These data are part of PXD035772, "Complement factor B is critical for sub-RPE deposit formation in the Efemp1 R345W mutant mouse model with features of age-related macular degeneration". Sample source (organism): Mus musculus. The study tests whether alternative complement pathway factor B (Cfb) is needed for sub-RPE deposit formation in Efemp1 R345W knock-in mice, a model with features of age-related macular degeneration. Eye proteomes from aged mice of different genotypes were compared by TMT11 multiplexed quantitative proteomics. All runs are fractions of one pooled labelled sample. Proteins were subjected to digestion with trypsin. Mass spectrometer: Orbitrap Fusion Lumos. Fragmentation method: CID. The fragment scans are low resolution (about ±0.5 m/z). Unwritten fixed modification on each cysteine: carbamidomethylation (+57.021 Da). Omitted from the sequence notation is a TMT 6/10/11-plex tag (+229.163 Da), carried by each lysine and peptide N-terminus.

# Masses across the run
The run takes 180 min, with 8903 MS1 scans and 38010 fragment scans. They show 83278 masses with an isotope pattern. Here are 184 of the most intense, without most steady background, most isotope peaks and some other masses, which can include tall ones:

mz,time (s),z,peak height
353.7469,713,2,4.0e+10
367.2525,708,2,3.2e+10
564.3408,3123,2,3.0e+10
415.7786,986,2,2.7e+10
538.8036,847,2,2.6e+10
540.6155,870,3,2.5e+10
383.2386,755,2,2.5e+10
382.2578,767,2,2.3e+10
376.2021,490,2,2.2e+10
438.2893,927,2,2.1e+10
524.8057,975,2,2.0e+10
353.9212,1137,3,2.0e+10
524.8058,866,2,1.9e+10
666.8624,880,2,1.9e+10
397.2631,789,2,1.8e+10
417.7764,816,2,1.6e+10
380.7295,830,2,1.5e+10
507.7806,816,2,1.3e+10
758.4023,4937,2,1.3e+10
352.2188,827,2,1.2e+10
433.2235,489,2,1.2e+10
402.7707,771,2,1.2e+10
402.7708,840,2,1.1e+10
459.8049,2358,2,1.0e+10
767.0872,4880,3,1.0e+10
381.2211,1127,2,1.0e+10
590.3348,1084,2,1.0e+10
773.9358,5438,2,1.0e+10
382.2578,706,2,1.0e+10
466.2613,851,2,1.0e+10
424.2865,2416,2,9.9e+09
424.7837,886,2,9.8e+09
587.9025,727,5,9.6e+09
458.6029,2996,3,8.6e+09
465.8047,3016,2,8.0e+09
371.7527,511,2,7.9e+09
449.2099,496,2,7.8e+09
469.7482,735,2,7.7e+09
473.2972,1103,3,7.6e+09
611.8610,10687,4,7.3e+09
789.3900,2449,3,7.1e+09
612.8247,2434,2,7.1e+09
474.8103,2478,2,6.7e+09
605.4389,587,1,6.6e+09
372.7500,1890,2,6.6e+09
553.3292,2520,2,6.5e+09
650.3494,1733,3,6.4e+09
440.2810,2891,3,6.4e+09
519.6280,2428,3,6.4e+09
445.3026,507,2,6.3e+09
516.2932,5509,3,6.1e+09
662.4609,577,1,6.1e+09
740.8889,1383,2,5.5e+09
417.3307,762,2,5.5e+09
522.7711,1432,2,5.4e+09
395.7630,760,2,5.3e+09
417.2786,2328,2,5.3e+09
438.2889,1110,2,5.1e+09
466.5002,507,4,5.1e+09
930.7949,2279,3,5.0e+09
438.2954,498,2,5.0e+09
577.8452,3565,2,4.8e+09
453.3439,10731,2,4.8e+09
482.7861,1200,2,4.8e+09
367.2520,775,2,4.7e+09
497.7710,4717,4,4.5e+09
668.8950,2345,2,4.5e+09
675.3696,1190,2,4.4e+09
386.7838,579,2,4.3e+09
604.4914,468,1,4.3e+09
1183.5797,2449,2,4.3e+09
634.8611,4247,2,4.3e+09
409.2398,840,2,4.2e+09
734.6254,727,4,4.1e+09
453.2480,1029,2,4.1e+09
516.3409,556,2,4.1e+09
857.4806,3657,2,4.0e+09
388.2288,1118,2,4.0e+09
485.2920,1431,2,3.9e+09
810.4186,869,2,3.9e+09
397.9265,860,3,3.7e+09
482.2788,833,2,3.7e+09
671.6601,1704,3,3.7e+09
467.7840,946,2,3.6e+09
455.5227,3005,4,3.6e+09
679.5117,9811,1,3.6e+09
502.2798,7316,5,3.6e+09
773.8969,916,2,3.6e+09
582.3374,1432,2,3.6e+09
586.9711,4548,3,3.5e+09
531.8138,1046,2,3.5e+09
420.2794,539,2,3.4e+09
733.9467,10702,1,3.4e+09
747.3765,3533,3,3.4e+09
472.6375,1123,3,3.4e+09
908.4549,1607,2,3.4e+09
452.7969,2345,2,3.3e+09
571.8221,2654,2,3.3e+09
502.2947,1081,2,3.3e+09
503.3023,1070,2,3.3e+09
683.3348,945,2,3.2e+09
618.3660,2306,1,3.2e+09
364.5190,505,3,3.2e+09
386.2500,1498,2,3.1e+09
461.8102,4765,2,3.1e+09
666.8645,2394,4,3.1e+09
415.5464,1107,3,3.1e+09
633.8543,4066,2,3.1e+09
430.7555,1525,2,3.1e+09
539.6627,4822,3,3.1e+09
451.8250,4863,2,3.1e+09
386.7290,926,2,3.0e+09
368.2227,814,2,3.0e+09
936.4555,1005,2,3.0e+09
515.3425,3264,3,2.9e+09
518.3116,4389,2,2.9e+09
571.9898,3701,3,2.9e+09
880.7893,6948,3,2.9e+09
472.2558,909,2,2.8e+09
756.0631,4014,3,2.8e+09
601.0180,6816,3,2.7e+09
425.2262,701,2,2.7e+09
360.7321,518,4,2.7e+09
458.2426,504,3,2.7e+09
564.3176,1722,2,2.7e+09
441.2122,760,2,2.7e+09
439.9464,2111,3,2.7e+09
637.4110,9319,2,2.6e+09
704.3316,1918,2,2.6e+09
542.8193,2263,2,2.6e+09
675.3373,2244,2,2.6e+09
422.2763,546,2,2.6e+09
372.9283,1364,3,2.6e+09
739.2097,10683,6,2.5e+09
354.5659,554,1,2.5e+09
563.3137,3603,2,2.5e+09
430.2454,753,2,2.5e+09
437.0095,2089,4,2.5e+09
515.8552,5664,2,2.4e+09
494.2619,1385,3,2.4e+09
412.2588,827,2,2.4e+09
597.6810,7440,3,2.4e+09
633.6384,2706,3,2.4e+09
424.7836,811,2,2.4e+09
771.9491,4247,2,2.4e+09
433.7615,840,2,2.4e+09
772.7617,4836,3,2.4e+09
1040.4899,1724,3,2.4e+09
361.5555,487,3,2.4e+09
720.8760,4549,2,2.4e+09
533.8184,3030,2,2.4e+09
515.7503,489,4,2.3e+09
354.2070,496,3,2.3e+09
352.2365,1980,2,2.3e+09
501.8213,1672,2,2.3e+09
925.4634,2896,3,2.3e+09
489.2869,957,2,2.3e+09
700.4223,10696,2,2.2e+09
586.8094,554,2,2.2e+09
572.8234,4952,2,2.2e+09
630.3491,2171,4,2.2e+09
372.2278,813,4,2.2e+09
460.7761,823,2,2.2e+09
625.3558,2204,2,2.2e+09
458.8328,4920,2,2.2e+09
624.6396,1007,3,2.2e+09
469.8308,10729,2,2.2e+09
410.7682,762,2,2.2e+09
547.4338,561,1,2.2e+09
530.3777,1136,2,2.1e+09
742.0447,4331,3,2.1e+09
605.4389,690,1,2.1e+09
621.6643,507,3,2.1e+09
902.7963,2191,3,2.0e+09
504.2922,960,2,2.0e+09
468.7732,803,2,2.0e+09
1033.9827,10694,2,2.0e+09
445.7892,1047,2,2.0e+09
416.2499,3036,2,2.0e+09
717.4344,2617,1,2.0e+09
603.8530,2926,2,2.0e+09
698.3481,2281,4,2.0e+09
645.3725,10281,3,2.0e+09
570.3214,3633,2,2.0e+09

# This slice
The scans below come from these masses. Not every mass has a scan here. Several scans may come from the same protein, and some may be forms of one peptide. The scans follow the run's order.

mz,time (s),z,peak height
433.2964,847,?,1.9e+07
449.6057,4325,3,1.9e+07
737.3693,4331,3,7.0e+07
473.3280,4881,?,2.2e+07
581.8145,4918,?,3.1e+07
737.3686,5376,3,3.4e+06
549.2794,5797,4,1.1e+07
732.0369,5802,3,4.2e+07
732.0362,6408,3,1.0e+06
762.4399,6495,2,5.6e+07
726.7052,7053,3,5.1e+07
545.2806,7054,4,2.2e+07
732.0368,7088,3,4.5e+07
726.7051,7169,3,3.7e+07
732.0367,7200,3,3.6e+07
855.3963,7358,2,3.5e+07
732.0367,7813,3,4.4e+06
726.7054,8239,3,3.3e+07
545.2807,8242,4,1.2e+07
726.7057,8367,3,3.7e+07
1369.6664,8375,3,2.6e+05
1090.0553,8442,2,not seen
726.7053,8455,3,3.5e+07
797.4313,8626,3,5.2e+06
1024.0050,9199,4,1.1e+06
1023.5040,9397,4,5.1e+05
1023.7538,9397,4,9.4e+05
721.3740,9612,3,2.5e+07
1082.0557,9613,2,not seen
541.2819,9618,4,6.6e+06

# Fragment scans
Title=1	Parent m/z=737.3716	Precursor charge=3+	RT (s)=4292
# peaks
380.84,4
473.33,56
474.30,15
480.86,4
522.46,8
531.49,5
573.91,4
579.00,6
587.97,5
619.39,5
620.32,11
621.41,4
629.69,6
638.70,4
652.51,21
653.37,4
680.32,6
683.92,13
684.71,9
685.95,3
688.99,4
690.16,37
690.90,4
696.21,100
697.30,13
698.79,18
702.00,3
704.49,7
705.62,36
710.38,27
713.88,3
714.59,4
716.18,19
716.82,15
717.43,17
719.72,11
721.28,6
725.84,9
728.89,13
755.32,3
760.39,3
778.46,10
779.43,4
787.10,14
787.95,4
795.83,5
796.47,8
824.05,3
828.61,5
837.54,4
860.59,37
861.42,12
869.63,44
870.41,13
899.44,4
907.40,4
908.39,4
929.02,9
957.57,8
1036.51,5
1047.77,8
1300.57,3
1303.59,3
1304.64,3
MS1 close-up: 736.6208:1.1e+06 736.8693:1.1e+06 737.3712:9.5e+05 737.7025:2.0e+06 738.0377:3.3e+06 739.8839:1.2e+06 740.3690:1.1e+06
Ranking:
#1 LMHM(+31.99)ADTIEEGTM(+15.99)PK [medium]
#2 LM(+31.99)HMADTIEEGTM(+15.99)PK [very low]
Fragment matches under the best match: 473.33 [y2], 480.86 [b6^2+], 531.49 [b7^2+], 587.97 [b8^2+], 620.32 [y3], 621.41 [y3 isotope], 652.51 [b9^2+], 716.82 [b10^2+], 721.28 [y4], 760.39 [y5-H2O], 778.46 [y5], 779.43 [y5 isotope], 787.10 [b12-H2O^2+], 795.83 [b12^2+], 869.63 [b13^2+], 907.40 [y6], 1036.51 [y7], 1303.59 [b9], 1304.64 [b9 isotope]

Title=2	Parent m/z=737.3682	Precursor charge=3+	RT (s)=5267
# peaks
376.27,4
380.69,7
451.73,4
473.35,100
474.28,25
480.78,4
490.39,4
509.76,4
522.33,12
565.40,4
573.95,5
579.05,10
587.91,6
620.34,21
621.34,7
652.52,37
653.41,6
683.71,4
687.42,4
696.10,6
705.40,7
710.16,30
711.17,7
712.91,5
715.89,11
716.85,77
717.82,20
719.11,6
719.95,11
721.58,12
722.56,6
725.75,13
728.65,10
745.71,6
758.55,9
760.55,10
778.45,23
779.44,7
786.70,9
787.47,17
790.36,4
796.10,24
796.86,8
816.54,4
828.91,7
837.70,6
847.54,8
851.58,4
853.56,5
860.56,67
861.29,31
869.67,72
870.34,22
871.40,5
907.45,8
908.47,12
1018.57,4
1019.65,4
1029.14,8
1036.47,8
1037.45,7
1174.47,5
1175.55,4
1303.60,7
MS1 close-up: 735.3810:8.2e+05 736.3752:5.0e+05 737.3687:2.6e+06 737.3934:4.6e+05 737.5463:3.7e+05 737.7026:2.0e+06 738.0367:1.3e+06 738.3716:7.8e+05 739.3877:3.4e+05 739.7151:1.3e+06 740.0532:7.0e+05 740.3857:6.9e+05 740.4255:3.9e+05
Ranking:
#1 LMHM(+31.99)ADTIEEGTM(+15.99)PK [medium]
#2 LM(+31.99)HMADTIEEGTM(+15.99)PK [very low]
Fragment matches under the best match: 376.27 [y1], 473.35 [y2], 480.78 [b6^2+], 522.33 [b7-H2O^2+], 579.05 [b8-H2O^2+], 587.91 [b8^2+], 620.34 [y3], 621.34 [y3 isotope], 652.52 [b9^2+], 716.85 [b10^2+], 719.11 [y11^2+], 721.58 [y4], 722.56 [y4 isotope], 778.45 [y5], 779.44 [y5 isotope], 796.10 [b12^2+], 860.56 [b13-H2O^2+ or y13-NH3^2+], 869.67 [b13^2+], 907.45 [y6], 1036.47 [y7], 1174.47 [b8], 1175.55 [b8 isotope], 1303.60 [b9]

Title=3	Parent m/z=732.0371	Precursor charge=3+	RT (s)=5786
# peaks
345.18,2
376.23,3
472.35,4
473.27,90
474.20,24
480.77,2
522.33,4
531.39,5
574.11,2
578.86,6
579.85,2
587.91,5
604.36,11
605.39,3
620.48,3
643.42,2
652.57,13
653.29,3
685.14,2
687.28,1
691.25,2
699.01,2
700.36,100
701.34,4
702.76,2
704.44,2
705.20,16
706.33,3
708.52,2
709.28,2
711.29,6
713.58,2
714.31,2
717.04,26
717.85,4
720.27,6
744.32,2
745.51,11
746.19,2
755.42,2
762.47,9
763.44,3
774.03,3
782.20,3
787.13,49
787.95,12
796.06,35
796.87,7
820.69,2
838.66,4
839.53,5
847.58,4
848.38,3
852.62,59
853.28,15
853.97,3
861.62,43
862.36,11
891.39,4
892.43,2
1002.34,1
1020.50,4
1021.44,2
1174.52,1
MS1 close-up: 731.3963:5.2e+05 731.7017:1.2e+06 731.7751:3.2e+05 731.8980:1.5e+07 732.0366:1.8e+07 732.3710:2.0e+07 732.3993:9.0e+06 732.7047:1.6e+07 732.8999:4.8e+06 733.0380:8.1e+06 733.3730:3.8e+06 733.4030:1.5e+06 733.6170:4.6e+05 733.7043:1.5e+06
Ranking:
#1 LM(+15.99)HM(+15.99)ADTIEEGTMPK [high]
Fragment matches: 376.23 [y1], 472.35 [b2-H2O], 473.27 [y2], 474.20 [y2 isotope], 531.39 [b7^2+], 587.91 [b8^2+], 604.36 [y3], 605.39 [y3 isotope], 652.57 [b9^2+], 705.20 [y4], 706.33 [y4 isotope], 717.04 [b10^2+], 745.51 [b11^2+], 762.47 [y5], 763.44 [y5 isotope], 787.13 [b12-H2O^2+], 796.06 [b12^2+], 853.28 [y13^2+], 861.62 [b13^2+], 891.39 [y6], 892.43 [y6 isotope], 1020.50 [y7], 1021.44 [y7 isotope], 1174.52 [b8]

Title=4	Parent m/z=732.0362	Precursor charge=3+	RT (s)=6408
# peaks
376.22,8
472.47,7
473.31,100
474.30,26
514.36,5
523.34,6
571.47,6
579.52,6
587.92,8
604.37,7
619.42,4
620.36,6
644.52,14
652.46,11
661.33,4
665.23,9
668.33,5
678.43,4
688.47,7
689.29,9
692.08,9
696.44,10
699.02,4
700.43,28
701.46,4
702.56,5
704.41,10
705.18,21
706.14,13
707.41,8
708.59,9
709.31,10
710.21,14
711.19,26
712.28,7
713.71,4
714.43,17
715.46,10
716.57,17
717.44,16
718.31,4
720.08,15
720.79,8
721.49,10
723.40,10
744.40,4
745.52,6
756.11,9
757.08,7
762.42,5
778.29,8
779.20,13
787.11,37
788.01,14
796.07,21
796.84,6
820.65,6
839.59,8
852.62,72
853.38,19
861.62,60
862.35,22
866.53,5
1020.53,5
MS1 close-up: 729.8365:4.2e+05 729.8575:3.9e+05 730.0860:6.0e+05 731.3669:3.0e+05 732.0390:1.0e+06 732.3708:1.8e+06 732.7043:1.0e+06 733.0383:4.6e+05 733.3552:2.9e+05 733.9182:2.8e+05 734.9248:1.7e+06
The same precursor as scan 3, but 10 min later. Recurring here: that scan's b12^2+, b13^2+, y1, y2, y3, y4, y5 and y7.
Ranking:
#1 LM(+15.99)HM(+15.99)ADTIEEGTMPK [low]
#2 LMHM(+15.99)ADTIEEGTM(+15.99)PK [very low]
#3 LM(+15.99)HMADTIEEGTM(+15.99)PK [very low]
Fragment matches under the best match: 376.22 [y1], 473.31 [y2], 474.30 [y2 isotope], 587.92 [b8^2+], 604.37 [y3], 652.46 [b9^2+], 705.18 [y4], 711.19 [y11^2+], 744.40 [y5-H2O], 762.42 [y5], 787.11 [b12-H2O^2+], 796.07 [b12^2+], 852.62 [b13-H2O^2+ or y13^2+], 861.62 [b13^2+], 1020.53 [y7]

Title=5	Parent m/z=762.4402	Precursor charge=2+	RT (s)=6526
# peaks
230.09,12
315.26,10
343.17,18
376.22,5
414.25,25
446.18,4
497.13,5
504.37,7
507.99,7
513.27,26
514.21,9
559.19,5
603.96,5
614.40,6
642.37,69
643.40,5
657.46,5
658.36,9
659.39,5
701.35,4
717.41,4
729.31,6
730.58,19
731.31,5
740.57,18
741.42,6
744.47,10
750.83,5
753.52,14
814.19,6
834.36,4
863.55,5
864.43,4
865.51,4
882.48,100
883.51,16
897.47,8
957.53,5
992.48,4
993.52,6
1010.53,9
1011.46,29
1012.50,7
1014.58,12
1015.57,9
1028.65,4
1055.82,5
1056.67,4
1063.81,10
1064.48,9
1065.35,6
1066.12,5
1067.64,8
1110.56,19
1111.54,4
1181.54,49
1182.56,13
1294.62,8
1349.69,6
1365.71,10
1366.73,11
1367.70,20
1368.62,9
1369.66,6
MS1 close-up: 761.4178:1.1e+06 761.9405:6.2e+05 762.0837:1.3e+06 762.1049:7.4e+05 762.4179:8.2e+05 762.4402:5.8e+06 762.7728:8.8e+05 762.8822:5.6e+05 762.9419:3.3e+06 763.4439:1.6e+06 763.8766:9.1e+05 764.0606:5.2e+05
Ranking:
#1 IAVQ(+0.98)PGTLGPQGR [high]
Fragment matches: 315.26 [a1], 343.17 [b1], 414.25 [b2], 513.27 [b3], 514.21 [y5], 614.40 [a4], 642.37 [b4], 643.40 [b4 isotope], 753.52 [p-H2O^2+], 882.48 [y9], 883.51 [y9 isotope], 897.47 [b7], 992.48 [b8-H2O], 1010.53 [b8], 1011.46 [y10], 1012.50 [y10 isotope], 1067.64 [b9], 1110.56 [y11], 1111.54 [y11 isotope], 1181.54 [y12], 1182.56 [y12 isotope], 1349.69 [b12]

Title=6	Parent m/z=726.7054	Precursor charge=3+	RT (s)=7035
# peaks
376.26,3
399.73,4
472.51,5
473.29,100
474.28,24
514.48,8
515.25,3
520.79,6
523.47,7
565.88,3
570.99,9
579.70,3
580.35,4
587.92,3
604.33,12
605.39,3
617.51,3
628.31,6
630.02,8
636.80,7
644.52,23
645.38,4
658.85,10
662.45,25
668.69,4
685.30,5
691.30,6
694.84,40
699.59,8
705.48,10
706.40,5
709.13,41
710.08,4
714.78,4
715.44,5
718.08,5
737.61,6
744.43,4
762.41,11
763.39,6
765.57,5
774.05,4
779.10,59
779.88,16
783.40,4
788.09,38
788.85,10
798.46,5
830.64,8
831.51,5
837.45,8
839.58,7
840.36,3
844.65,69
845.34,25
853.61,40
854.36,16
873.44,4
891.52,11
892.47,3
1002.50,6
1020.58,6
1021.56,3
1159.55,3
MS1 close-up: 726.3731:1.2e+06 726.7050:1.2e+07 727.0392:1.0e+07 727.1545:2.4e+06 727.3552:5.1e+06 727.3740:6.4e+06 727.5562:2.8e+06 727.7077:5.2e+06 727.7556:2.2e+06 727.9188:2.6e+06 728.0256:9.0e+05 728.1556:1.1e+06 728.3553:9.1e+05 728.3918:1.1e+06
Compared with scan 3, the neutral mass is about 16.00 Da lighter. The peaks in common include scan 3's y1, y2, y3, y4, y5, y6 and y7. Moved by the same mass, divided by the ion's charge: scan 3's b9^2+ to 644.52, b10^2+ to 709.13, b12^2+ to 788.09, b13^2+ to 853.61.
Ranking:
#1 LMHM(+15.99)ADTIEEGTMPK [fairly high]
#2 LM(+15.99)HMADTIEEGTMPK [very low]
Fragment matches under the best match: 376.26 [y1], 473.29 [y2], 570.99 [b8-H2O^2+], 604.33 [y3], 605.39 [y3 isotope], 644.52 [b9^2+], 705.48 [y4], 706.40 [y4 isotope], 709.13 [b10^2+], 744.43 [y5-H2O], 762.41 [y5], 763.39 [y5 isotope], 779.10 [b12-H2O^2+], 788.09 [b12^2+], 853.61 [b13^2+], 873.44 [y6-H2O], 891.52 [y6], 892.47 [y6 isotope], 1002.50 [y7-H2O], 1020.58 [y7], 1021.56 [y7 isotope]

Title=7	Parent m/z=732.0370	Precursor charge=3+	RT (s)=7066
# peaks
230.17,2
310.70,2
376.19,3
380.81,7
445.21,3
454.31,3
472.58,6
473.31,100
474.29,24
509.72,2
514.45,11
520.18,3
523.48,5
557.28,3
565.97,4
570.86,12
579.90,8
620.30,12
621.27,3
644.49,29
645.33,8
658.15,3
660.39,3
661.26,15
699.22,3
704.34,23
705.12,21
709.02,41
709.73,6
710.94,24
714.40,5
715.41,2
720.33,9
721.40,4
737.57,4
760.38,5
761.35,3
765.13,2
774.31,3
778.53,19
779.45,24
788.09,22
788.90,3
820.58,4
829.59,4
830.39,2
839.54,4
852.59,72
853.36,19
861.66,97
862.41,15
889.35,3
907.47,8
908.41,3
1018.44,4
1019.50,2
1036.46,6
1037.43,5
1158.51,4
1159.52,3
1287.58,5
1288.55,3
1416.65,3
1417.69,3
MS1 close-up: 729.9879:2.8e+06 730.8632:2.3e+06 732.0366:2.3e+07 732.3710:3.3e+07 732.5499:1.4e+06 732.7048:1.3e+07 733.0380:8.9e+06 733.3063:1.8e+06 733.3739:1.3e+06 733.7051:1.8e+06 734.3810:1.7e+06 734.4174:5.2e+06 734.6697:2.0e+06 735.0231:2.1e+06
The same precursor as scan 3, but 21 min later. A modification may sit on another residue here, which would move the fragments between the two sites. The peaks in common include scan 3's b13^2+, y1 and y2.
Ranking:
#1 LMHM(+15.99)ADTIEEGTM(+15.99)PK [medium]
#2 LM(+15.99)HMADTIEEGTM(+15.99)PK [very low]
Fragment matches under the best match: 376.19 [y1], 454.31 [y6^2+], 473.31 [y2], 509.72 [y7-H2O^2+], 514.45 [b7-H2O^2+], 523.48 [b7^2+], 570.86 [b8-H2O^2+], 579.90 [b8^2+], 620.30 [y3], 621.27 [y3 isotope], 644.49 [b9^2+], 704.34 [y4-NH3], 709.02 [b10^2+], 737.57 [b11^2+], 760.38 [y5-H2O], 778.53 [y5], 788.09 [b12^2+], 852.59 [b13-H2O^2+ or y13-NH3^2+], 861.66 [b13^2+], 907.47 [y6], 908.41 [y6 isotope], 1036.46 [y7], 1037.43 [y7 isotope], 1158.51 [b8], 1159.52 [b8 isotope], 1287.58 [b9], 1288.55 [b9 isotope], 1416.65 [b10]

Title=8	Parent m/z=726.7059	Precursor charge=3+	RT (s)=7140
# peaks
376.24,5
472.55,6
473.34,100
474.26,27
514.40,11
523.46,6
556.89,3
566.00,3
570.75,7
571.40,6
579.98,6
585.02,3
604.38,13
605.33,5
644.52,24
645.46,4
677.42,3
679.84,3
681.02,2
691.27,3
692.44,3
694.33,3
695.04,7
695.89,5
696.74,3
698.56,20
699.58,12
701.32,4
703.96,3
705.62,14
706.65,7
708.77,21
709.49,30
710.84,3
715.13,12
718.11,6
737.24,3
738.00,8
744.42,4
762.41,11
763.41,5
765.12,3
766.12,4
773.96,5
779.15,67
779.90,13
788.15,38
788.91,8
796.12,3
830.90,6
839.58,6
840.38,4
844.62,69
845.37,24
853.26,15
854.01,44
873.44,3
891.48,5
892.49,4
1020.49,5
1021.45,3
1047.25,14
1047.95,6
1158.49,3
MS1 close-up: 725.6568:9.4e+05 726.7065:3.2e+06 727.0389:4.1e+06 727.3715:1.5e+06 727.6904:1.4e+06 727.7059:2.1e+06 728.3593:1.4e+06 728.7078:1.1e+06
Same precursor as scan 6, but 2 min later. The peaks in common include scan 6's b12^2+, y1, y2, y3, y4, y5, y6 and y7.
Ranking:
#1 LMHM(+15.99)ADTIEEGTMPK [low]
#2 LM(+15.99)HMADTIEEGTMPK [low]
Fragment matches under the best match: 376.24 [y1], 473.34 [y2], 514.40 [b7-H2O^2+], 523.46 [b7^2+], 579.98 [b8^2+], 604.38 [y3], 605.33 [y3 isotope], 644.52 [b9^2+], 705.62 [y4], 706.65 [y4 isotope], 708.77 [b10^2+], 710.84 [y11^2+], 744.42 [y5-H2O], 762.41 [y5], 763.41 [y5 isotope], 779.15 [b12-H2O^2+], 788.15 [b12^2+], 844.62 [b13-H2O^2+ or y13-NH3^2+], 853.26 [y13^2+ or b13^2+], 873.44 [y6-H2O], 891.48 [y6], 892.49 [y6 isotope], 1020.49 [y7], 1021.45 [y7 isotope], 1158.49 [b8]

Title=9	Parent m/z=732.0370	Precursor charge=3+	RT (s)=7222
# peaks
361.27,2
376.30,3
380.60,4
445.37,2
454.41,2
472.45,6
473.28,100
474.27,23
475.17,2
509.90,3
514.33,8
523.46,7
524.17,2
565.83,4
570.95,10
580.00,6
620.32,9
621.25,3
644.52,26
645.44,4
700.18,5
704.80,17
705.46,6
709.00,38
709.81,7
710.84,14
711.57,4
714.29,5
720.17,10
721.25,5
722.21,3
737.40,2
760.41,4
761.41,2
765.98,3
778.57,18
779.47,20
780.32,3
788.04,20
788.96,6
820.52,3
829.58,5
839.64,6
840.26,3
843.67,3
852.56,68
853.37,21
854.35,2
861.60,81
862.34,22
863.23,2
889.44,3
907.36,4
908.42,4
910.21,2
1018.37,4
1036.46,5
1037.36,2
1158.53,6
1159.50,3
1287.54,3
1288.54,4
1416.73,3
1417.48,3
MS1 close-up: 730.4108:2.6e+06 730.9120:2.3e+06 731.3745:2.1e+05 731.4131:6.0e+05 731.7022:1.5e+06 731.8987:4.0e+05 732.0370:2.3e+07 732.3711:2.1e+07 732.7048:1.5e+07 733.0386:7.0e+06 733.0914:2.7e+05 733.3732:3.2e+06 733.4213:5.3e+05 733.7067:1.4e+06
Same precursor as scan 3, but 24 min later. A modification may sit on another residue here, which would move the fragments between the two sites. The peaks in common include scan 3's b13^2+, y1 and y2.
Ranking:
#1 LMHM(+15.99)ADTIEEGTM(+15.99)PK [medium]
#2 LM(+15.99)HMADTIEEGTM(+15.99)PK [very low]
Fragment matches under the best match: 361.27 [y4^2+], 376.30 [y1], 473.28 [y2], 514.33 [b7-H2O^2+], 523.46 [b7^2+], 570.95 [b8-H2O^2+], 580.00 [b8^2+], 620.32 [y3], 621.25 [y3 isotope], 644.52 [b9^2+], 709.00 [b10^2+], 760.41 [y5-H2O], 778.57 [y5 or b12-H2O^2+], 788.04 [b12^2+], 852.56 [b13-H2O^2+ or y13-NH3^2+], 861.60 [b13^2+], 889.44 [y6-H2O], 907.36 [y6], 1036.46 [y7], 1037.36 [y7 isotope], 1158.53 [b8], 1159.50 [b8 isotope], 1287.54 [b9], 1416.73 [b10]

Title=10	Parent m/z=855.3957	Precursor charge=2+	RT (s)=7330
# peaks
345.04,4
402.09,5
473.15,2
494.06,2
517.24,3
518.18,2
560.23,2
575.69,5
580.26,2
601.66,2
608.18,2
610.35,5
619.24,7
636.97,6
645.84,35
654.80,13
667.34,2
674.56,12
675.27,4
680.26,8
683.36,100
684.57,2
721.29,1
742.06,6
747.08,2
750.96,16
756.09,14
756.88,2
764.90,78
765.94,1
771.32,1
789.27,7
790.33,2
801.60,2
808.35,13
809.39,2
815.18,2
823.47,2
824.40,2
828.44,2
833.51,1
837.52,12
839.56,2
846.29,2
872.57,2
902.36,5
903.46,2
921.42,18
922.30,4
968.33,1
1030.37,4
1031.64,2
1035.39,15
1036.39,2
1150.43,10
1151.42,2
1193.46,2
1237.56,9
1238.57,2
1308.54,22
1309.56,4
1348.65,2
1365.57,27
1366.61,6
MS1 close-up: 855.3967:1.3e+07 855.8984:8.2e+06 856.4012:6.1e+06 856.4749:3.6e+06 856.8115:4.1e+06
Ranking:
#1 ASEYQLNDSAGYY [high]
Fragment matches: 345.04 [y2], 402.09 [y3], 473.15 [y4], 517.24 [b3], 560.23 [y5], 675.27 [y6], 680.26 [b4], 789.27 [y7], 808.35 [b5], 809.39 [b5 isotope], 846.29 [p-H2O^2+], 902.36 [y8], 921.42 [b6], 922.30 [b6 isotope], 1030.37 [y9], 1035.39 [b7], 1036.39 [b7 isotope], 1150.43 [b8], 1151.42 [b8 isotope], 1237.56 [b9], 1238.57 [b9 isotope], 1308.54 [b10], 1309.56 [b10 isotope], 1365.57 [b11], 1366.61 [b11 isotope]

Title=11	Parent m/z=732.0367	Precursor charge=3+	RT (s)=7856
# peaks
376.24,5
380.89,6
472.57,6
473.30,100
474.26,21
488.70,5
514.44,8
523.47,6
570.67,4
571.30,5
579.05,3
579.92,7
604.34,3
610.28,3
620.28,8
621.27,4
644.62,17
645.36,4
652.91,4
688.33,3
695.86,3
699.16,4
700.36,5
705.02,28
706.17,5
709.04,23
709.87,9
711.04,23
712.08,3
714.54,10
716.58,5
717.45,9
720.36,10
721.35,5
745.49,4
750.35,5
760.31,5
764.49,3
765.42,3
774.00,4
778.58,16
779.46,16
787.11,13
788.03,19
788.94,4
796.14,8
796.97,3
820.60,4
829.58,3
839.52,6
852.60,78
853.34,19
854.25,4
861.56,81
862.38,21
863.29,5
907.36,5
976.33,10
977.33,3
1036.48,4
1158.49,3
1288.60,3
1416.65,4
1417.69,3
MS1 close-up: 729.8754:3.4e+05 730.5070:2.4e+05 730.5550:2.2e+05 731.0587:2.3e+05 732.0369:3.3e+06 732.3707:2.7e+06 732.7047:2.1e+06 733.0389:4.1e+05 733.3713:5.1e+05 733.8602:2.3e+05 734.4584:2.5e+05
Same precursor as scan 3, but 34 min later. A modification may sit on another residue here, which would move the fragments between the two sites. Shared peaks include that scan's b13^2+, y1 and y2.
Ranking:
#1 LMHM(+15.99)ADTIEEGTM(+15.99)PK [medium]
#2 LM(+15.99)HMADTIEEGTM(+15.99)PK [very low]
Fragment matches under the best match: 376.24 [y1], 473.30 [y2], 514.44 [b7-H2O^2+], 523.47 [b7^2+], 579.92 [b8^2+], 620.28 [y3], 621.27 [y3 isotope], 644.62 [b9^2+], 709.04 [b10^2+], 760.31 [y5-H2O], 778.58 [y5], 788.03 [b12^2+], 829.58 [b5], 852.60 [b13-H2O^2+ or y13-NH3^2+], 861.56 [b13^2+], 907.36 [y6], 1036.48 [y7], 1158.49 [b8], 1416.65 [b10], 1417.69 [b10 isotope]

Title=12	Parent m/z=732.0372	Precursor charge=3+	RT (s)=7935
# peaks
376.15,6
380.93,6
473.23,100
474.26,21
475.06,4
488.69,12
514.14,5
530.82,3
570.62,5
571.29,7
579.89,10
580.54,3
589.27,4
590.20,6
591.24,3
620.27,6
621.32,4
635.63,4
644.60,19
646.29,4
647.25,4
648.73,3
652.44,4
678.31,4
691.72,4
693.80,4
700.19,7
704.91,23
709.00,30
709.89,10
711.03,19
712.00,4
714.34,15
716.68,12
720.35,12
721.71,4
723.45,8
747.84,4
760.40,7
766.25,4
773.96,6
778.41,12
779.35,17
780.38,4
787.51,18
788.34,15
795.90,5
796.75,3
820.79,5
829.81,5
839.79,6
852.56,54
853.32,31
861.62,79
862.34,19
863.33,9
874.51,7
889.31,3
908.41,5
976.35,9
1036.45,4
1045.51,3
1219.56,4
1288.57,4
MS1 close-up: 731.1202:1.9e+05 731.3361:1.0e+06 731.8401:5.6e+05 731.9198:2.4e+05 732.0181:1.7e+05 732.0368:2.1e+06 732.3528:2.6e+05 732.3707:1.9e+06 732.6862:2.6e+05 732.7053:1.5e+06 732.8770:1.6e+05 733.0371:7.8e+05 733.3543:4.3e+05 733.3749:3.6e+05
The same precursor as scan 3, but 36 min later. A modification may sit on another residue here, which would move the fragments between the two sites. Shared peaks include that scan's b13^2+, y1 and y2.
Ranking:
#1 LMHM(+15.99)ADTIEEGTM(+15.99)PK [medium]
#2 LM(+15.99)HMADTIEEGTM(+15.99)PK [very low]
Fragment matches under the best match: 376.15 [y1], 473.23 [y2], 579.89 [b8^2+], 620.27 [y3], 644.60 [b9^2+], 709.00 [b10^2+], 760.40 [y5-H2O], 778.41 [y5], 779.35 [b12-H2O^2+ or b12-NH3^2+], 852.56 [b13-H2O^2+ or y13-NH3^2+], 861.62 [b13^2+], 1036.45 [y7], 1045.51 [b7]

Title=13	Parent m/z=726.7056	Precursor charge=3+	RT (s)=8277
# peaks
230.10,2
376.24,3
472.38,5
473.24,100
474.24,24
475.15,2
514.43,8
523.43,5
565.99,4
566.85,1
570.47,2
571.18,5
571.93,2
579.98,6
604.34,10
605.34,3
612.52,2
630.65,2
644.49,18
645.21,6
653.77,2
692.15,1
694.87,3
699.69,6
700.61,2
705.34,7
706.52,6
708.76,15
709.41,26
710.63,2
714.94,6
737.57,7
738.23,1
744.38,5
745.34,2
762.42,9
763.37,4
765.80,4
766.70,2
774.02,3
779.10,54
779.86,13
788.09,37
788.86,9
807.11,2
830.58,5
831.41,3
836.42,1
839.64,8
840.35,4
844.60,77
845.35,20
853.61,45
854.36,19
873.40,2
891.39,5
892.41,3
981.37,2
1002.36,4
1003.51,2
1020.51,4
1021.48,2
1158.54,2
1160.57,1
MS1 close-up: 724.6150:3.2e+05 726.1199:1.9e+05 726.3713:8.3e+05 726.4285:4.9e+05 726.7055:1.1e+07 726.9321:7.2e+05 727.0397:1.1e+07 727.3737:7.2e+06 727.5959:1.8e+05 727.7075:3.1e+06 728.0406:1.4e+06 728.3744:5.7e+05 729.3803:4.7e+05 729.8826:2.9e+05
Same precursor as scan 6, but 21 min later. Shared peaks include that scan's b13^2+, y1, y2, y3, y4, y5, y6 and y7.
Ranking:
#1 LMHM(+15.99)ADTIEEGTMPK [fairly high]
#2 LM(+15.99)HMADTIEEGTMPK [very low]
Fragment matches under the best match: 376.24 [y1], 473.24 [y2], 523.43 [b7^2+], 579.98 [b8^2+], 604.34 [y3], 605.34 [y3 isotope], 644.49 [b9^2+], 705.34 [y4], 708.76 [b10^2+], 744.38 [y5-H2O], 745.34 [y5-H2O isotope], 762.42 [y5], 763.37 [y5 isotope], 779.10 [b12-H2O^2+], 788.09 [b12^2+], 844.60 [b13-H2O^2+ or y13-NH3^2+], 853.61 [b13^2+], 891.39 [y6], 892.41 [y6 isotope], 1020.51 [y7], 1021.48 [y7 isotope], 1158.54 [b8]

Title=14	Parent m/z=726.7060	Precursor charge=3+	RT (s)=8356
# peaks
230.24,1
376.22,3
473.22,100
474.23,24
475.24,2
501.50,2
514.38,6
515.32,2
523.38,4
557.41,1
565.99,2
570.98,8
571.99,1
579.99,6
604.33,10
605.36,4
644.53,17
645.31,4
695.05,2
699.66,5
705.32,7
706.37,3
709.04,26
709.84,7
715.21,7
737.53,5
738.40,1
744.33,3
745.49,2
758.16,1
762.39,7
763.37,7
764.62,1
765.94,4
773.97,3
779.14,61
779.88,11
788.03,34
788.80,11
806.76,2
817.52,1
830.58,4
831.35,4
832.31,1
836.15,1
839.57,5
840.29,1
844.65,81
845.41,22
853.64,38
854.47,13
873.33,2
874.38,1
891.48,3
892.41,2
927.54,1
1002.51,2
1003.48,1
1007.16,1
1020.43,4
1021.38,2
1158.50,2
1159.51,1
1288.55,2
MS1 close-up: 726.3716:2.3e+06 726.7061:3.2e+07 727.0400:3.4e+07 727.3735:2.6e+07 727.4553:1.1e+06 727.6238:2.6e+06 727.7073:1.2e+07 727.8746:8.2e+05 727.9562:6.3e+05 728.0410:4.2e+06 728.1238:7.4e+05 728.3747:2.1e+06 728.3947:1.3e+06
The same precursor as scan 13. Recurring here: that scan's b13^2+, y1, y2, y3, y4, y5, y6 and y7.
Ranking:
#1 LMHM(+15.99)ADTIEEGTMPK [medium]
#2 LM(+15.99)HMADTIEEGTMPK [very low]
Fragment matches under the best match: 376.22 [y1], 473.22 [y2], 514.38 [b7-H2O^2+], 523.38 [b7^2+], 579.99 [b8^2+], 604.33 [y3], 605.36 [y3 isotope], 644.53 [b9^2+], 705.32 [y4], 706.37 [y4 isotope], 709.04 [b10^2+], 737.53 [b11^2+], 744.33 [y5-H2O], 762.39 [y5], 779.14 [b12-H2O^2+], 788.03 [b12^2+], 853.64 [b13^2+], 873.33 [y6-H2O], 874.38 [y6-H2O isotope], 891.48 [y6], 892.41 [y6 isotope], 1002.51 [y7-H2O], 1003.48 [y7-H2O isotope], 1020.43 [y7], 1021.38 [y7 isotope], 1158.50 [b8], 1159.51 [b8 isotope]

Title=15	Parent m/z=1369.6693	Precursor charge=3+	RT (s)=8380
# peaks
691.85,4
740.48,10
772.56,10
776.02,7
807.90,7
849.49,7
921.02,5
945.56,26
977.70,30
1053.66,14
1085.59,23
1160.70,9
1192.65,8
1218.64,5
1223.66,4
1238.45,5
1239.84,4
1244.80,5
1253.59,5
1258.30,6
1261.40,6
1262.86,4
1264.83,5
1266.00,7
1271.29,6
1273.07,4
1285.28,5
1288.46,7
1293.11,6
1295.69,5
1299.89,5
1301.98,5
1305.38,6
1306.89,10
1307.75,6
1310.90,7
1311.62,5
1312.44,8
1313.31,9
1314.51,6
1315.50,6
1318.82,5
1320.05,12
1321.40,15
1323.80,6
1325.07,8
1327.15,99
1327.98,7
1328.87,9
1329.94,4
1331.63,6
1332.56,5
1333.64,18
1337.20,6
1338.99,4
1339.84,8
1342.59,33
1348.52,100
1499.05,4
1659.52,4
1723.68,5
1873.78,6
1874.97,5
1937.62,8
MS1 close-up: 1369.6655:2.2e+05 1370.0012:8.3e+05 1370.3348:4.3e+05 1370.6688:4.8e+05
Ranking: unassigned

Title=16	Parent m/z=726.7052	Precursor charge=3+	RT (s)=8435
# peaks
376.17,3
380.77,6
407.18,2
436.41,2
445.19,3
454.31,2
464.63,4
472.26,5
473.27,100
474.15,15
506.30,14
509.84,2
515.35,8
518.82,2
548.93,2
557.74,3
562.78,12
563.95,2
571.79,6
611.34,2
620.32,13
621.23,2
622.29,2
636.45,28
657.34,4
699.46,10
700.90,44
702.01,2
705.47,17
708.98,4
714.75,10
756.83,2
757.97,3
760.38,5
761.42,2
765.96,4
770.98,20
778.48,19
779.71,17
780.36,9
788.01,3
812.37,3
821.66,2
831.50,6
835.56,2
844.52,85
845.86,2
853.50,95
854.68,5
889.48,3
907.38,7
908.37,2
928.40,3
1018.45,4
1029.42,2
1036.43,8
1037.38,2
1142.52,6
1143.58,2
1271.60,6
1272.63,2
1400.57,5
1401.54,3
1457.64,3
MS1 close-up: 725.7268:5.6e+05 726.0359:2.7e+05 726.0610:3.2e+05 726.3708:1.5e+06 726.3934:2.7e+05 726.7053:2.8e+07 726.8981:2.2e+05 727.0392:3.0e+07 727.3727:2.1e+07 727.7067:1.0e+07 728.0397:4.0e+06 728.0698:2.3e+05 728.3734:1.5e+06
Same precursor as scan 6, but 23 min later. A modification may sit on another residue here, which would move the fragments between the two sites. Recurring here: scan 6's b13^2+, y1 and y2.
Ranking:
#1 LMHMADTIEEGTM(+15.99)PK [high]
Fragment matches: 376.17 [y1], 464.63 [b6^2+], 473.27 [y2], 506.30 [b7-H2O^2+], 515.35 [b7^2+], 562.78 [b8-H2O^2+], 571.79 [b8^2+], 611.34 [b3], 620.32 [y3], 621.23 [y3 isotope], 636.45 [b9^2+], 700.90 [b10^2+], 760.38 [y5-H2O], 761.42 [y5-H2O isotope], 770.98 [b12-H2O^2+], 778.48 [y5], 780.36 [b12^2+], 844.52 [b13-H2O^2+ or y13-NH3^2+], 853.50 [b13^2+], 889.48 [y6-H2O], 907.38 [y6], 908.37 [y6 isotope], 928.40 [b6], 1018.45 [y7-H2O], 1029.42 [b7], 1036.43 [y7], 1037.38 [y7 isotope], 1142.52 [b8], 1143.58 [b8 isotope], 1271.60 [b9], 1272.63 [b9 isotope], 1400.57 [b10], 1401.54 [b10 isotope], 1457.64 [b11]

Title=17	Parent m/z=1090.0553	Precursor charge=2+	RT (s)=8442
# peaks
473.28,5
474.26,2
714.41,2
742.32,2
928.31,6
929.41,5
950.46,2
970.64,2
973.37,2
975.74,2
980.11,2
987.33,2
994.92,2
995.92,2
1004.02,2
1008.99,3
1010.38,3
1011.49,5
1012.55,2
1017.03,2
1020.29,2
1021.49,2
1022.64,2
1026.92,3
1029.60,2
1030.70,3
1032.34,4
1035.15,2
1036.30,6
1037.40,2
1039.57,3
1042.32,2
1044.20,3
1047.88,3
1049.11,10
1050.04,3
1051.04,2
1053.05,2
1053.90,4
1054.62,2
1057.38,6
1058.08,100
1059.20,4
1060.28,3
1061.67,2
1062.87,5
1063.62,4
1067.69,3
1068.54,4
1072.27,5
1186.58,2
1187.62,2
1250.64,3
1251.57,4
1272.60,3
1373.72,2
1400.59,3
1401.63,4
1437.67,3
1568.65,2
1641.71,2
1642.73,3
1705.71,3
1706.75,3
Ranking:
#1 LMHMADTIEEGTM(+15.99)PK with an M+1 precursor [medium]
Fragment matches: 473.28 [y2], 714.41 [a4], 742.32 [b4], 928.31 [b6], 1011.49 [b7-H2O], 1012.55 [b7-H2O isotope], 1029.60 [b7], 1036.30 [y7], 1037.40 [y7 isotope], 1250.64 [y9], 1400.59 [b10], 1705.71 [b13], 1706.75 [b13 isotope]

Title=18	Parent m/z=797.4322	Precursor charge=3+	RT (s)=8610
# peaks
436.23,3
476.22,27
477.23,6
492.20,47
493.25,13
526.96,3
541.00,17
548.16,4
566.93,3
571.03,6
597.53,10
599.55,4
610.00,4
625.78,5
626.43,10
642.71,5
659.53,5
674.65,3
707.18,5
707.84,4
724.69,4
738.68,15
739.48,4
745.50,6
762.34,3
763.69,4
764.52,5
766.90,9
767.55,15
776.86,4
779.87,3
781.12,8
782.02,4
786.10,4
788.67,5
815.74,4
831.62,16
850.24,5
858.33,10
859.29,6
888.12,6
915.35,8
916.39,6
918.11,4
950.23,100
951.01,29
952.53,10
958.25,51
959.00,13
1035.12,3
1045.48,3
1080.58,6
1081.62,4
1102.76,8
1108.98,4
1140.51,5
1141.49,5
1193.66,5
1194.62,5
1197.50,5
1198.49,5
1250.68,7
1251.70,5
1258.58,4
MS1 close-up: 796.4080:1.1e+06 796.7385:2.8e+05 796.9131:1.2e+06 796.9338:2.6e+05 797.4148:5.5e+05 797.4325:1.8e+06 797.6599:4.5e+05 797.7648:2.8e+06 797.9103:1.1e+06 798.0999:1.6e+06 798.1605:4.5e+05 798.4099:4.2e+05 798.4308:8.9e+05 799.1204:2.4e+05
Ranking:
#1 RGLPGALGEIGPQGPPGDP(+15.99)GFR [medium]
Fragment matches: 476.22 [b8^2+], 492.20 [y4], 493.25 [y4 isotope], 541.00 [b9^2+], 597.53 [b10^2+], 625.78 [b11^2+], 738.68 [b13^2+], 766.90 [b14^2+], 858.33 [y8], 859.29 [y8 isotope], 915.35 [y9], 916.39 [y9 isotope], 950.23 [b18^2+], 1035.12 [b20^2+], 1080.58 [b9], 1081.62 [b9 isotope], 1140.51 [y11], 1193.66 [b10], 1194.62 [b10 isotope], 1197.50 [y12], 1250.68 [b11], 1251.70 [b11 isotope]

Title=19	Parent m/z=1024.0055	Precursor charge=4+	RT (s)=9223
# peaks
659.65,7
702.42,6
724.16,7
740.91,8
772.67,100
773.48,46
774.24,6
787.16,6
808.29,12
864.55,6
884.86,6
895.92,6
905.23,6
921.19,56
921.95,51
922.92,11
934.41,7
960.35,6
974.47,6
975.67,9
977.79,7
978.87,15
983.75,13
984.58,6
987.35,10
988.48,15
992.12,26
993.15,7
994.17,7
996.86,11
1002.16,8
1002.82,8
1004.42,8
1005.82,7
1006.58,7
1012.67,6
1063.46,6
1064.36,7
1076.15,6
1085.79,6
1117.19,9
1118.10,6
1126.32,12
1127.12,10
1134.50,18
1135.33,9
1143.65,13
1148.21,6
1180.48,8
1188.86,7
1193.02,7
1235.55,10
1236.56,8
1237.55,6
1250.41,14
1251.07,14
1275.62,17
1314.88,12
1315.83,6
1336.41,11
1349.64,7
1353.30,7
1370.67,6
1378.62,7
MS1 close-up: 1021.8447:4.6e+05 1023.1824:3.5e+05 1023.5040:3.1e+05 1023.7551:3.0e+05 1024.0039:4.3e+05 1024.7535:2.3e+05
Ranking:
#1 QNTETMEATTQQDVDTDLPEAPPPPLEPAVM(+15.99)ARPR with an M+2 precursor [very low]
#2 QNTETMEATTQQDVDTDLPEAPPP(+15.99)PLEPAVMARPR with an M+2 precursor [very low]
#3 QNTETMEATTQQDVDTDLPEAPP(+15.99)PPLEPAVMARPR with an M+2 precursor [very low]
#4 QNTETMEATTQQDVDTDLPEAPPPPLEPAVMARP(+15.99)R with an M+2 precursor [very low]
Fragment matches under the best match: 702.42 [b4], 772.67 [y14^2+], 921.19 [y17^2+], 934.41 [b6], 1063.46 [b7], 1085.79 [y20^2+], 1117.19 [b18-H2O^2+], 1126.32 [b18^2+], 1134.50 [b8], 1135.33 [b8 isotope], 1235.55 [b9], 1236.56 [b9 isotope], 1250.41 [y23^2+], 1336.41 [b10], 1349.64 [y12]

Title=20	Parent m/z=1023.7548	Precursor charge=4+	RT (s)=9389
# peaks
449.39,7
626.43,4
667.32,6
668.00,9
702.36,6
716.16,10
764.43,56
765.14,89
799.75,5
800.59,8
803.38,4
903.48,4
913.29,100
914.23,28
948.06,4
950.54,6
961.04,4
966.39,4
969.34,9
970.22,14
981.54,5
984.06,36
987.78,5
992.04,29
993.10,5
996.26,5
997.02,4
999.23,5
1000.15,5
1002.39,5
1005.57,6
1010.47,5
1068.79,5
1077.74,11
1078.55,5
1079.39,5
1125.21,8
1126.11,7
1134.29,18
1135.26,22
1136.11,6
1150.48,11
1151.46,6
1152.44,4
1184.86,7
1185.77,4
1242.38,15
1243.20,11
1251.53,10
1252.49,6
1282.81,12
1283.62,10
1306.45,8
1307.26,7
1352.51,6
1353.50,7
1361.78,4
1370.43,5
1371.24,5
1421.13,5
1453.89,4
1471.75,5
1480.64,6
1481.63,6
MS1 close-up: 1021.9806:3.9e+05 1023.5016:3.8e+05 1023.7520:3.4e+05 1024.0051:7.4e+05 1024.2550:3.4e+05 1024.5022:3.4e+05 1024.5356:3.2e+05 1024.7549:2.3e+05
Ranking:
#1 QNTETM(+15.99)EATTQQDVDTDLPEAPPPPLEPAVMARPR with an M+1 precursor [fairly high]
Fragment matches: 449.39 [y8^2+], 702.36 [b4], 716.16 [y13^2+], 764.43 [y14^2+], 803.38 [b5], 913.29 [y17^2+], 950.54 [b6], 969.34 [y18^2+ or b15^2+], 1077.74 [y20^2+ or b17^2+], 1079.39 [b7], 1125.21 [b18-H2O^2+], 1134.29 [b18^2+], 1135.26 [y21^2+], 1150.48 [b8], 1151.46 [b8 isotope], 1184.86 [y22^2+], 1242.38 [y23^2+], 1251.53 [b9], 1252.49 [b9 isotope], 1282.81 [b21^2+], 1306.45 [y24^2+], 1352.51 [b10], 1480.64 [b11], 1481.63 [b11 isotope]

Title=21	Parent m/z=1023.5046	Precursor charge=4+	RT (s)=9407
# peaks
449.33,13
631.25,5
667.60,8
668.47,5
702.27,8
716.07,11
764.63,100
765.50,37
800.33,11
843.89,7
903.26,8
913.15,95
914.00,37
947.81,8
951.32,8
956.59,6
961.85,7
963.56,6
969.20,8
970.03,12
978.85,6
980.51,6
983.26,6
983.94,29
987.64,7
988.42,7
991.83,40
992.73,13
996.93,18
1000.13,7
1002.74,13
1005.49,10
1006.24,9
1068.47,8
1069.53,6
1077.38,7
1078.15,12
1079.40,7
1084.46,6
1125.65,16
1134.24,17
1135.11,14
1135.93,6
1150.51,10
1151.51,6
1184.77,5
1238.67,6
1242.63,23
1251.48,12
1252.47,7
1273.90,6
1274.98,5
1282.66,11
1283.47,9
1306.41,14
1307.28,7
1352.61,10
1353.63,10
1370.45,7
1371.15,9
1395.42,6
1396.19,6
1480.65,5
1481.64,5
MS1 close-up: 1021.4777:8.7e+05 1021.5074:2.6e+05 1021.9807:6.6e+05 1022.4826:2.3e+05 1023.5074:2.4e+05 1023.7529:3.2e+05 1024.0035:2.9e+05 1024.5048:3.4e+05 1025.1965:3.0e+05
Ranking:
#1 QNTETM(+15.99)EATTQQDVDTDLPEAPPPPLEPAVMARPR [high]
Fragment matches: 449.33 [y8^2+], 667.60 [y12^2+], 702.27 [b4], 716.07 [y13^2+], 764.63 [y14^2+], 800.33 [y7], 913.15 [y17^2+], 970.03 [y18^2+], 1068.47 [b17-H2O^2+ or y20-H2O^2+], 1079.40 [b7], 1134.24 [b18^2+], 1150.51 [b8], 1151.51 [b8 isotope], 1184.77 [y22^2+], 1242.63 [y23^2+], 1251.48 [b9], 1252.47 [b9 isotope], 1282.66 [b21^2+], 1306.41 [y24^2+], 1352.61 [b10], 1353.63 [b10 isotope], 1480.65 [b11], 1481.64 [b11 isotope]

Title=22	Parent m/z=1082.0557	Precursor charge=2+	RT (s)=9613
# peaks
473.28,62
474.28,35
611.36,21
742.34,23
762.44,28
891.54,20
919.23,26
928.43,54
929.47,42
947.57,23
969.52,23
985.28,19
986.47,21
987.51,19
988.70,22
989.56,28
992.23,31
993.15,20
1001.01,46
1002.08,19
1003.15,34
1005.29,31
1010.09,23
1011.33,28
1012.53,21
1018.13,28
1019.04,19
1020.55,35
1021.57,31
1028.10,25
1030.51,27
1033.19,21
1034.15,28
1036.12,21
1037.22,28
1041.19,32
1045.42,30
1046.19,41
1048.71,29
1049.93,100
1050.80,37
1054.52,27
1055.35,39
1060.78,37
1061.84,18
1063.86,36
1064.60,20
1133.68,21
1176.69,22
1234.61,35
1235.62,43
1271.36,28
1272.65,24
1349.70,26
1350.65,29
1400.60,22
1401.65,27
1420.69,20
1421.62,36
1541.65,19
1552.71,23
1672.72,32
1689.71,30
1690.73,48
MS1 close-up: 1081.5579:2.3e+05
Ranking:
#1 LMHMADTIEEGTMPK with an M+1 precursor [high]
Fragment matches: 473.28 [y2], 611.36 [b3], 742.34 [b4], 762.44 [y5], 891.54 [y6], 928.43 [b6], 1020.55 [y7], 1133.68 [y8], 1234.61 [y9], 1349.70 [y10], 1400.60 [b10], 1420.69 [y11], 1689.71 [b13]

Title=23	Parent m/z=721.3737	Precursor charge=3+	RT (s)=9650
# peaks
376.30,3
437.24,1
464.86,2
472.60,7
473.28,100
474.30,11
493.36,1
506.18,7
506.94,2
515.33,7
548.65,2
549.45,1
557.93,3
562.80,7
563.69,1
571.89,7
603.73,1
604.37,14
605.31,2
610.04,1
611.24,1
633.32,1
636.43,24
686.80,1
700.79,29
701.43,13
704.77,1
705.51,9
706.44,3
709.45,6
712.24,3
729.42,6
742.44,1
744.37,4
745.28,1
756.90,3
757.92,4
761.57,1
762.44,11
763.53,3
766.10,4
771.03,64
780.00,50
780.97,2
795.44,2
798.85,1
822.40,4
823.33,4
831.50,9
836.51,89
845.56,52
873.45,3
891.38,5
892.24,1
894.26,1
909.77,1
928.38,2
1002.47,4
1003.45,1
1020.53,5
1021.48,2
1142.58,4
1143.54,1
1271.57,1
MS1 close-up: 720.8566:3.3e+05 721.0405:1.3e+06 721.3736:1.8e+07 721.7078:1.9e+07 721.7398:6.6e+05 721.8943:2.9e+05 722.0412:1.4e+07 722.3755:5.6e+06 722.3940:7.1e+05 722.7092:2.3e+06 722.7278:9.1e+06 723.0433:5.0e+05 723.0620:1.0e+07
Compared with scan 16, the neutral mass is about 15.99 Da lighter. The peaks in common include that scan's b7^2+, b8, b8^2+, b9^2+, b10^2+, b12^2+, y1 and y2. Moved by the same mass, divided by the ion's charge: that scan's b13^2+ to 845.56, y3 to 604.37, y5 to 762.44, y6 to 891.38, y7 to 1020.53.
Ranking:
#1 LMHMADTIEEGTMPK [high]
Fragment matches: 376.30 [y1], 464.86 [b6^2+], 473.28 [y2], 515.33 [b7^2+], 562.80 [b8-H2O^2+], 571.89 [b8^2+], 604.37 [y3], 605.31 [y3 isotope], 636.43 [b9^2+], 700.79 [b10^2+], 705.51 [y4], 706.44 [y4 isotope], 729.42 [b11^2+], 744.37 [y5-H2O], 745.28 [y5-H2O isotope], 762.44 [y5], 763.53 [y5 isotope], 771.03 [b12-H2O^2+], 780.00 [b12^2+], 845.56 [b13^2+], 873.45 [y6-H2O], 891.38 [y6], 892.24 [y6 isotope], 1002.47 [y7-H2O], 1003.45 [y7-H2O isotope], 1020.53 [y7], 1021.48 [y7 isotope], 1142.58 [b8], 1143.54 [b8 isotope]

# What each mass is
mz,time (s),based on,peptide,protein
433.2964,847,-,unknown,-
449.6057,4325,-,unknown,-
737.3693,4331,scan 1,LMHM(+31.99)ADTIEEGTM(+15.99)PK (site uncertain),Gnat1
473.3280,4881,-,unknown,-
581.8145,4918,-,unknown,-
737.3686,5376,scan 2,LMHM(+31.99)ADTIEEGTM(+15.99)PK (site uncertain),Gnat1
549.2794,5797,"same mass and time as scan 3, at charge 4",LM(+15.99)HM(+15.99)ADTIEEGTMPK,Gnat1
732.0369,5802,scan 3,LM(+15.99)HM(+15.99)ADTIEEGTMPK,Gnat1
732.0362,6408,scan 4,LM(+15.99)HM(+15.99)ADTIEEGTMPK (site uncertain),Gnat1
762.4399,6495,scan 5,IAVQ(+0.98)PGTLGPQGR,Col4a2
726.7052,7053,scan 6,LMHM(+15.99)ADTIEEGTMPK (site uncertain),Gnat1
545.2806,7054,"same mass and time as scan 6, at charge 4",LMHM(+15.99)ADTIEEGTMPK (site uncertain),Gnat1
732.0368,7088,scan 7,LMHM(+15.99)ADTIEEGTM(+15.99)PK (site uncertain),Gnat1
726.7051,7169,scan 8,LMHM(+15.99)ADTIEEGTMPK (site uncertain),Gnat1
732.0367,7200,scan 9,LMHM(+15.99)ADTIEEGTM(+15.99)PK (site uncertain),Gnat1
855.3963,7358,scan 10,ASEYQLNDSAGYY,Gnat1
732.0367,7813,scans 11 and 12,LMHM(+15.99)ADTIEEGTM(+15.99)PK (site uncertain),Gnat1
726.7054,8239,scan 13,LMHM(+15.99)ADTIEEGTMPK (site uncertain),Gnat1
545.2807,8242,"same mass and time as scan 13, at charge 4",LMHM(+15.99)ADTIEEGTMPK (site uncertain),Gnat1
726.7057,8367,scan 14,LMHM(+15.99)ADTIEEGTMPK (site uncertain),Gnat1
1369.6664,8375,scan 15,unknown,-
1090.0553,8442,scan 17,LMHMADTIEEGTM(+15.99)PK with an M+1 precursor (uncertain),"Gnat1, if the peptide is right"
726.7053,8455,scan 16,LMHMADTIEEGTM(+15.99)PK,Gnat1
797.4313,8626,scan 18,RGLPGALGEIGPQGPPGDP(+15.99)GFR (uncertain),"Col4a2, if the peptide is right"
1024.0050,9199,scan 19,QNTETMEATTQQDVDTDLPEAPPPPLEPAVM(+15.99)ARPR with an M+2 precursor (only a guess),"Ccar2, if the peptide is right"
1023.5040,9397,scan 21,QNTETM(+15.99)EATTQQDVDTDLPEAPPPPLEPAVMARPR,Ccar2
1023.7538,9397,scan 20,QNTETM(+15.99)EATTQQDVDTDLPEAPPPPLEPAVMARPR with an M+1 precursor,Ccar2
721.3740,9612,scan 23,LMHMADTIEEGTMPK,Gnat1
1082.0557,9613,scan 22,LMHMADTIEEGTMPK with an M+1 precursor,Gnat1
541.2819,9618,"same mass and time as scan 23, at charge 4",LMHMADTIEEGTMPK,Gnat1

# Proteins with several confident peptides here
- Scans 1, 2, 3, 4, 6, 7, 8, 9, 10, 11, 12, 13, 14, 16, 22 and 23: 2 peptides of Guanine nucleotide-binding protein G(t) subunit alpha-1 (Gnat1, P20612). These scans cover residues 103-117 and 139-151 of its 350 residues. Scan 17 may belong here too.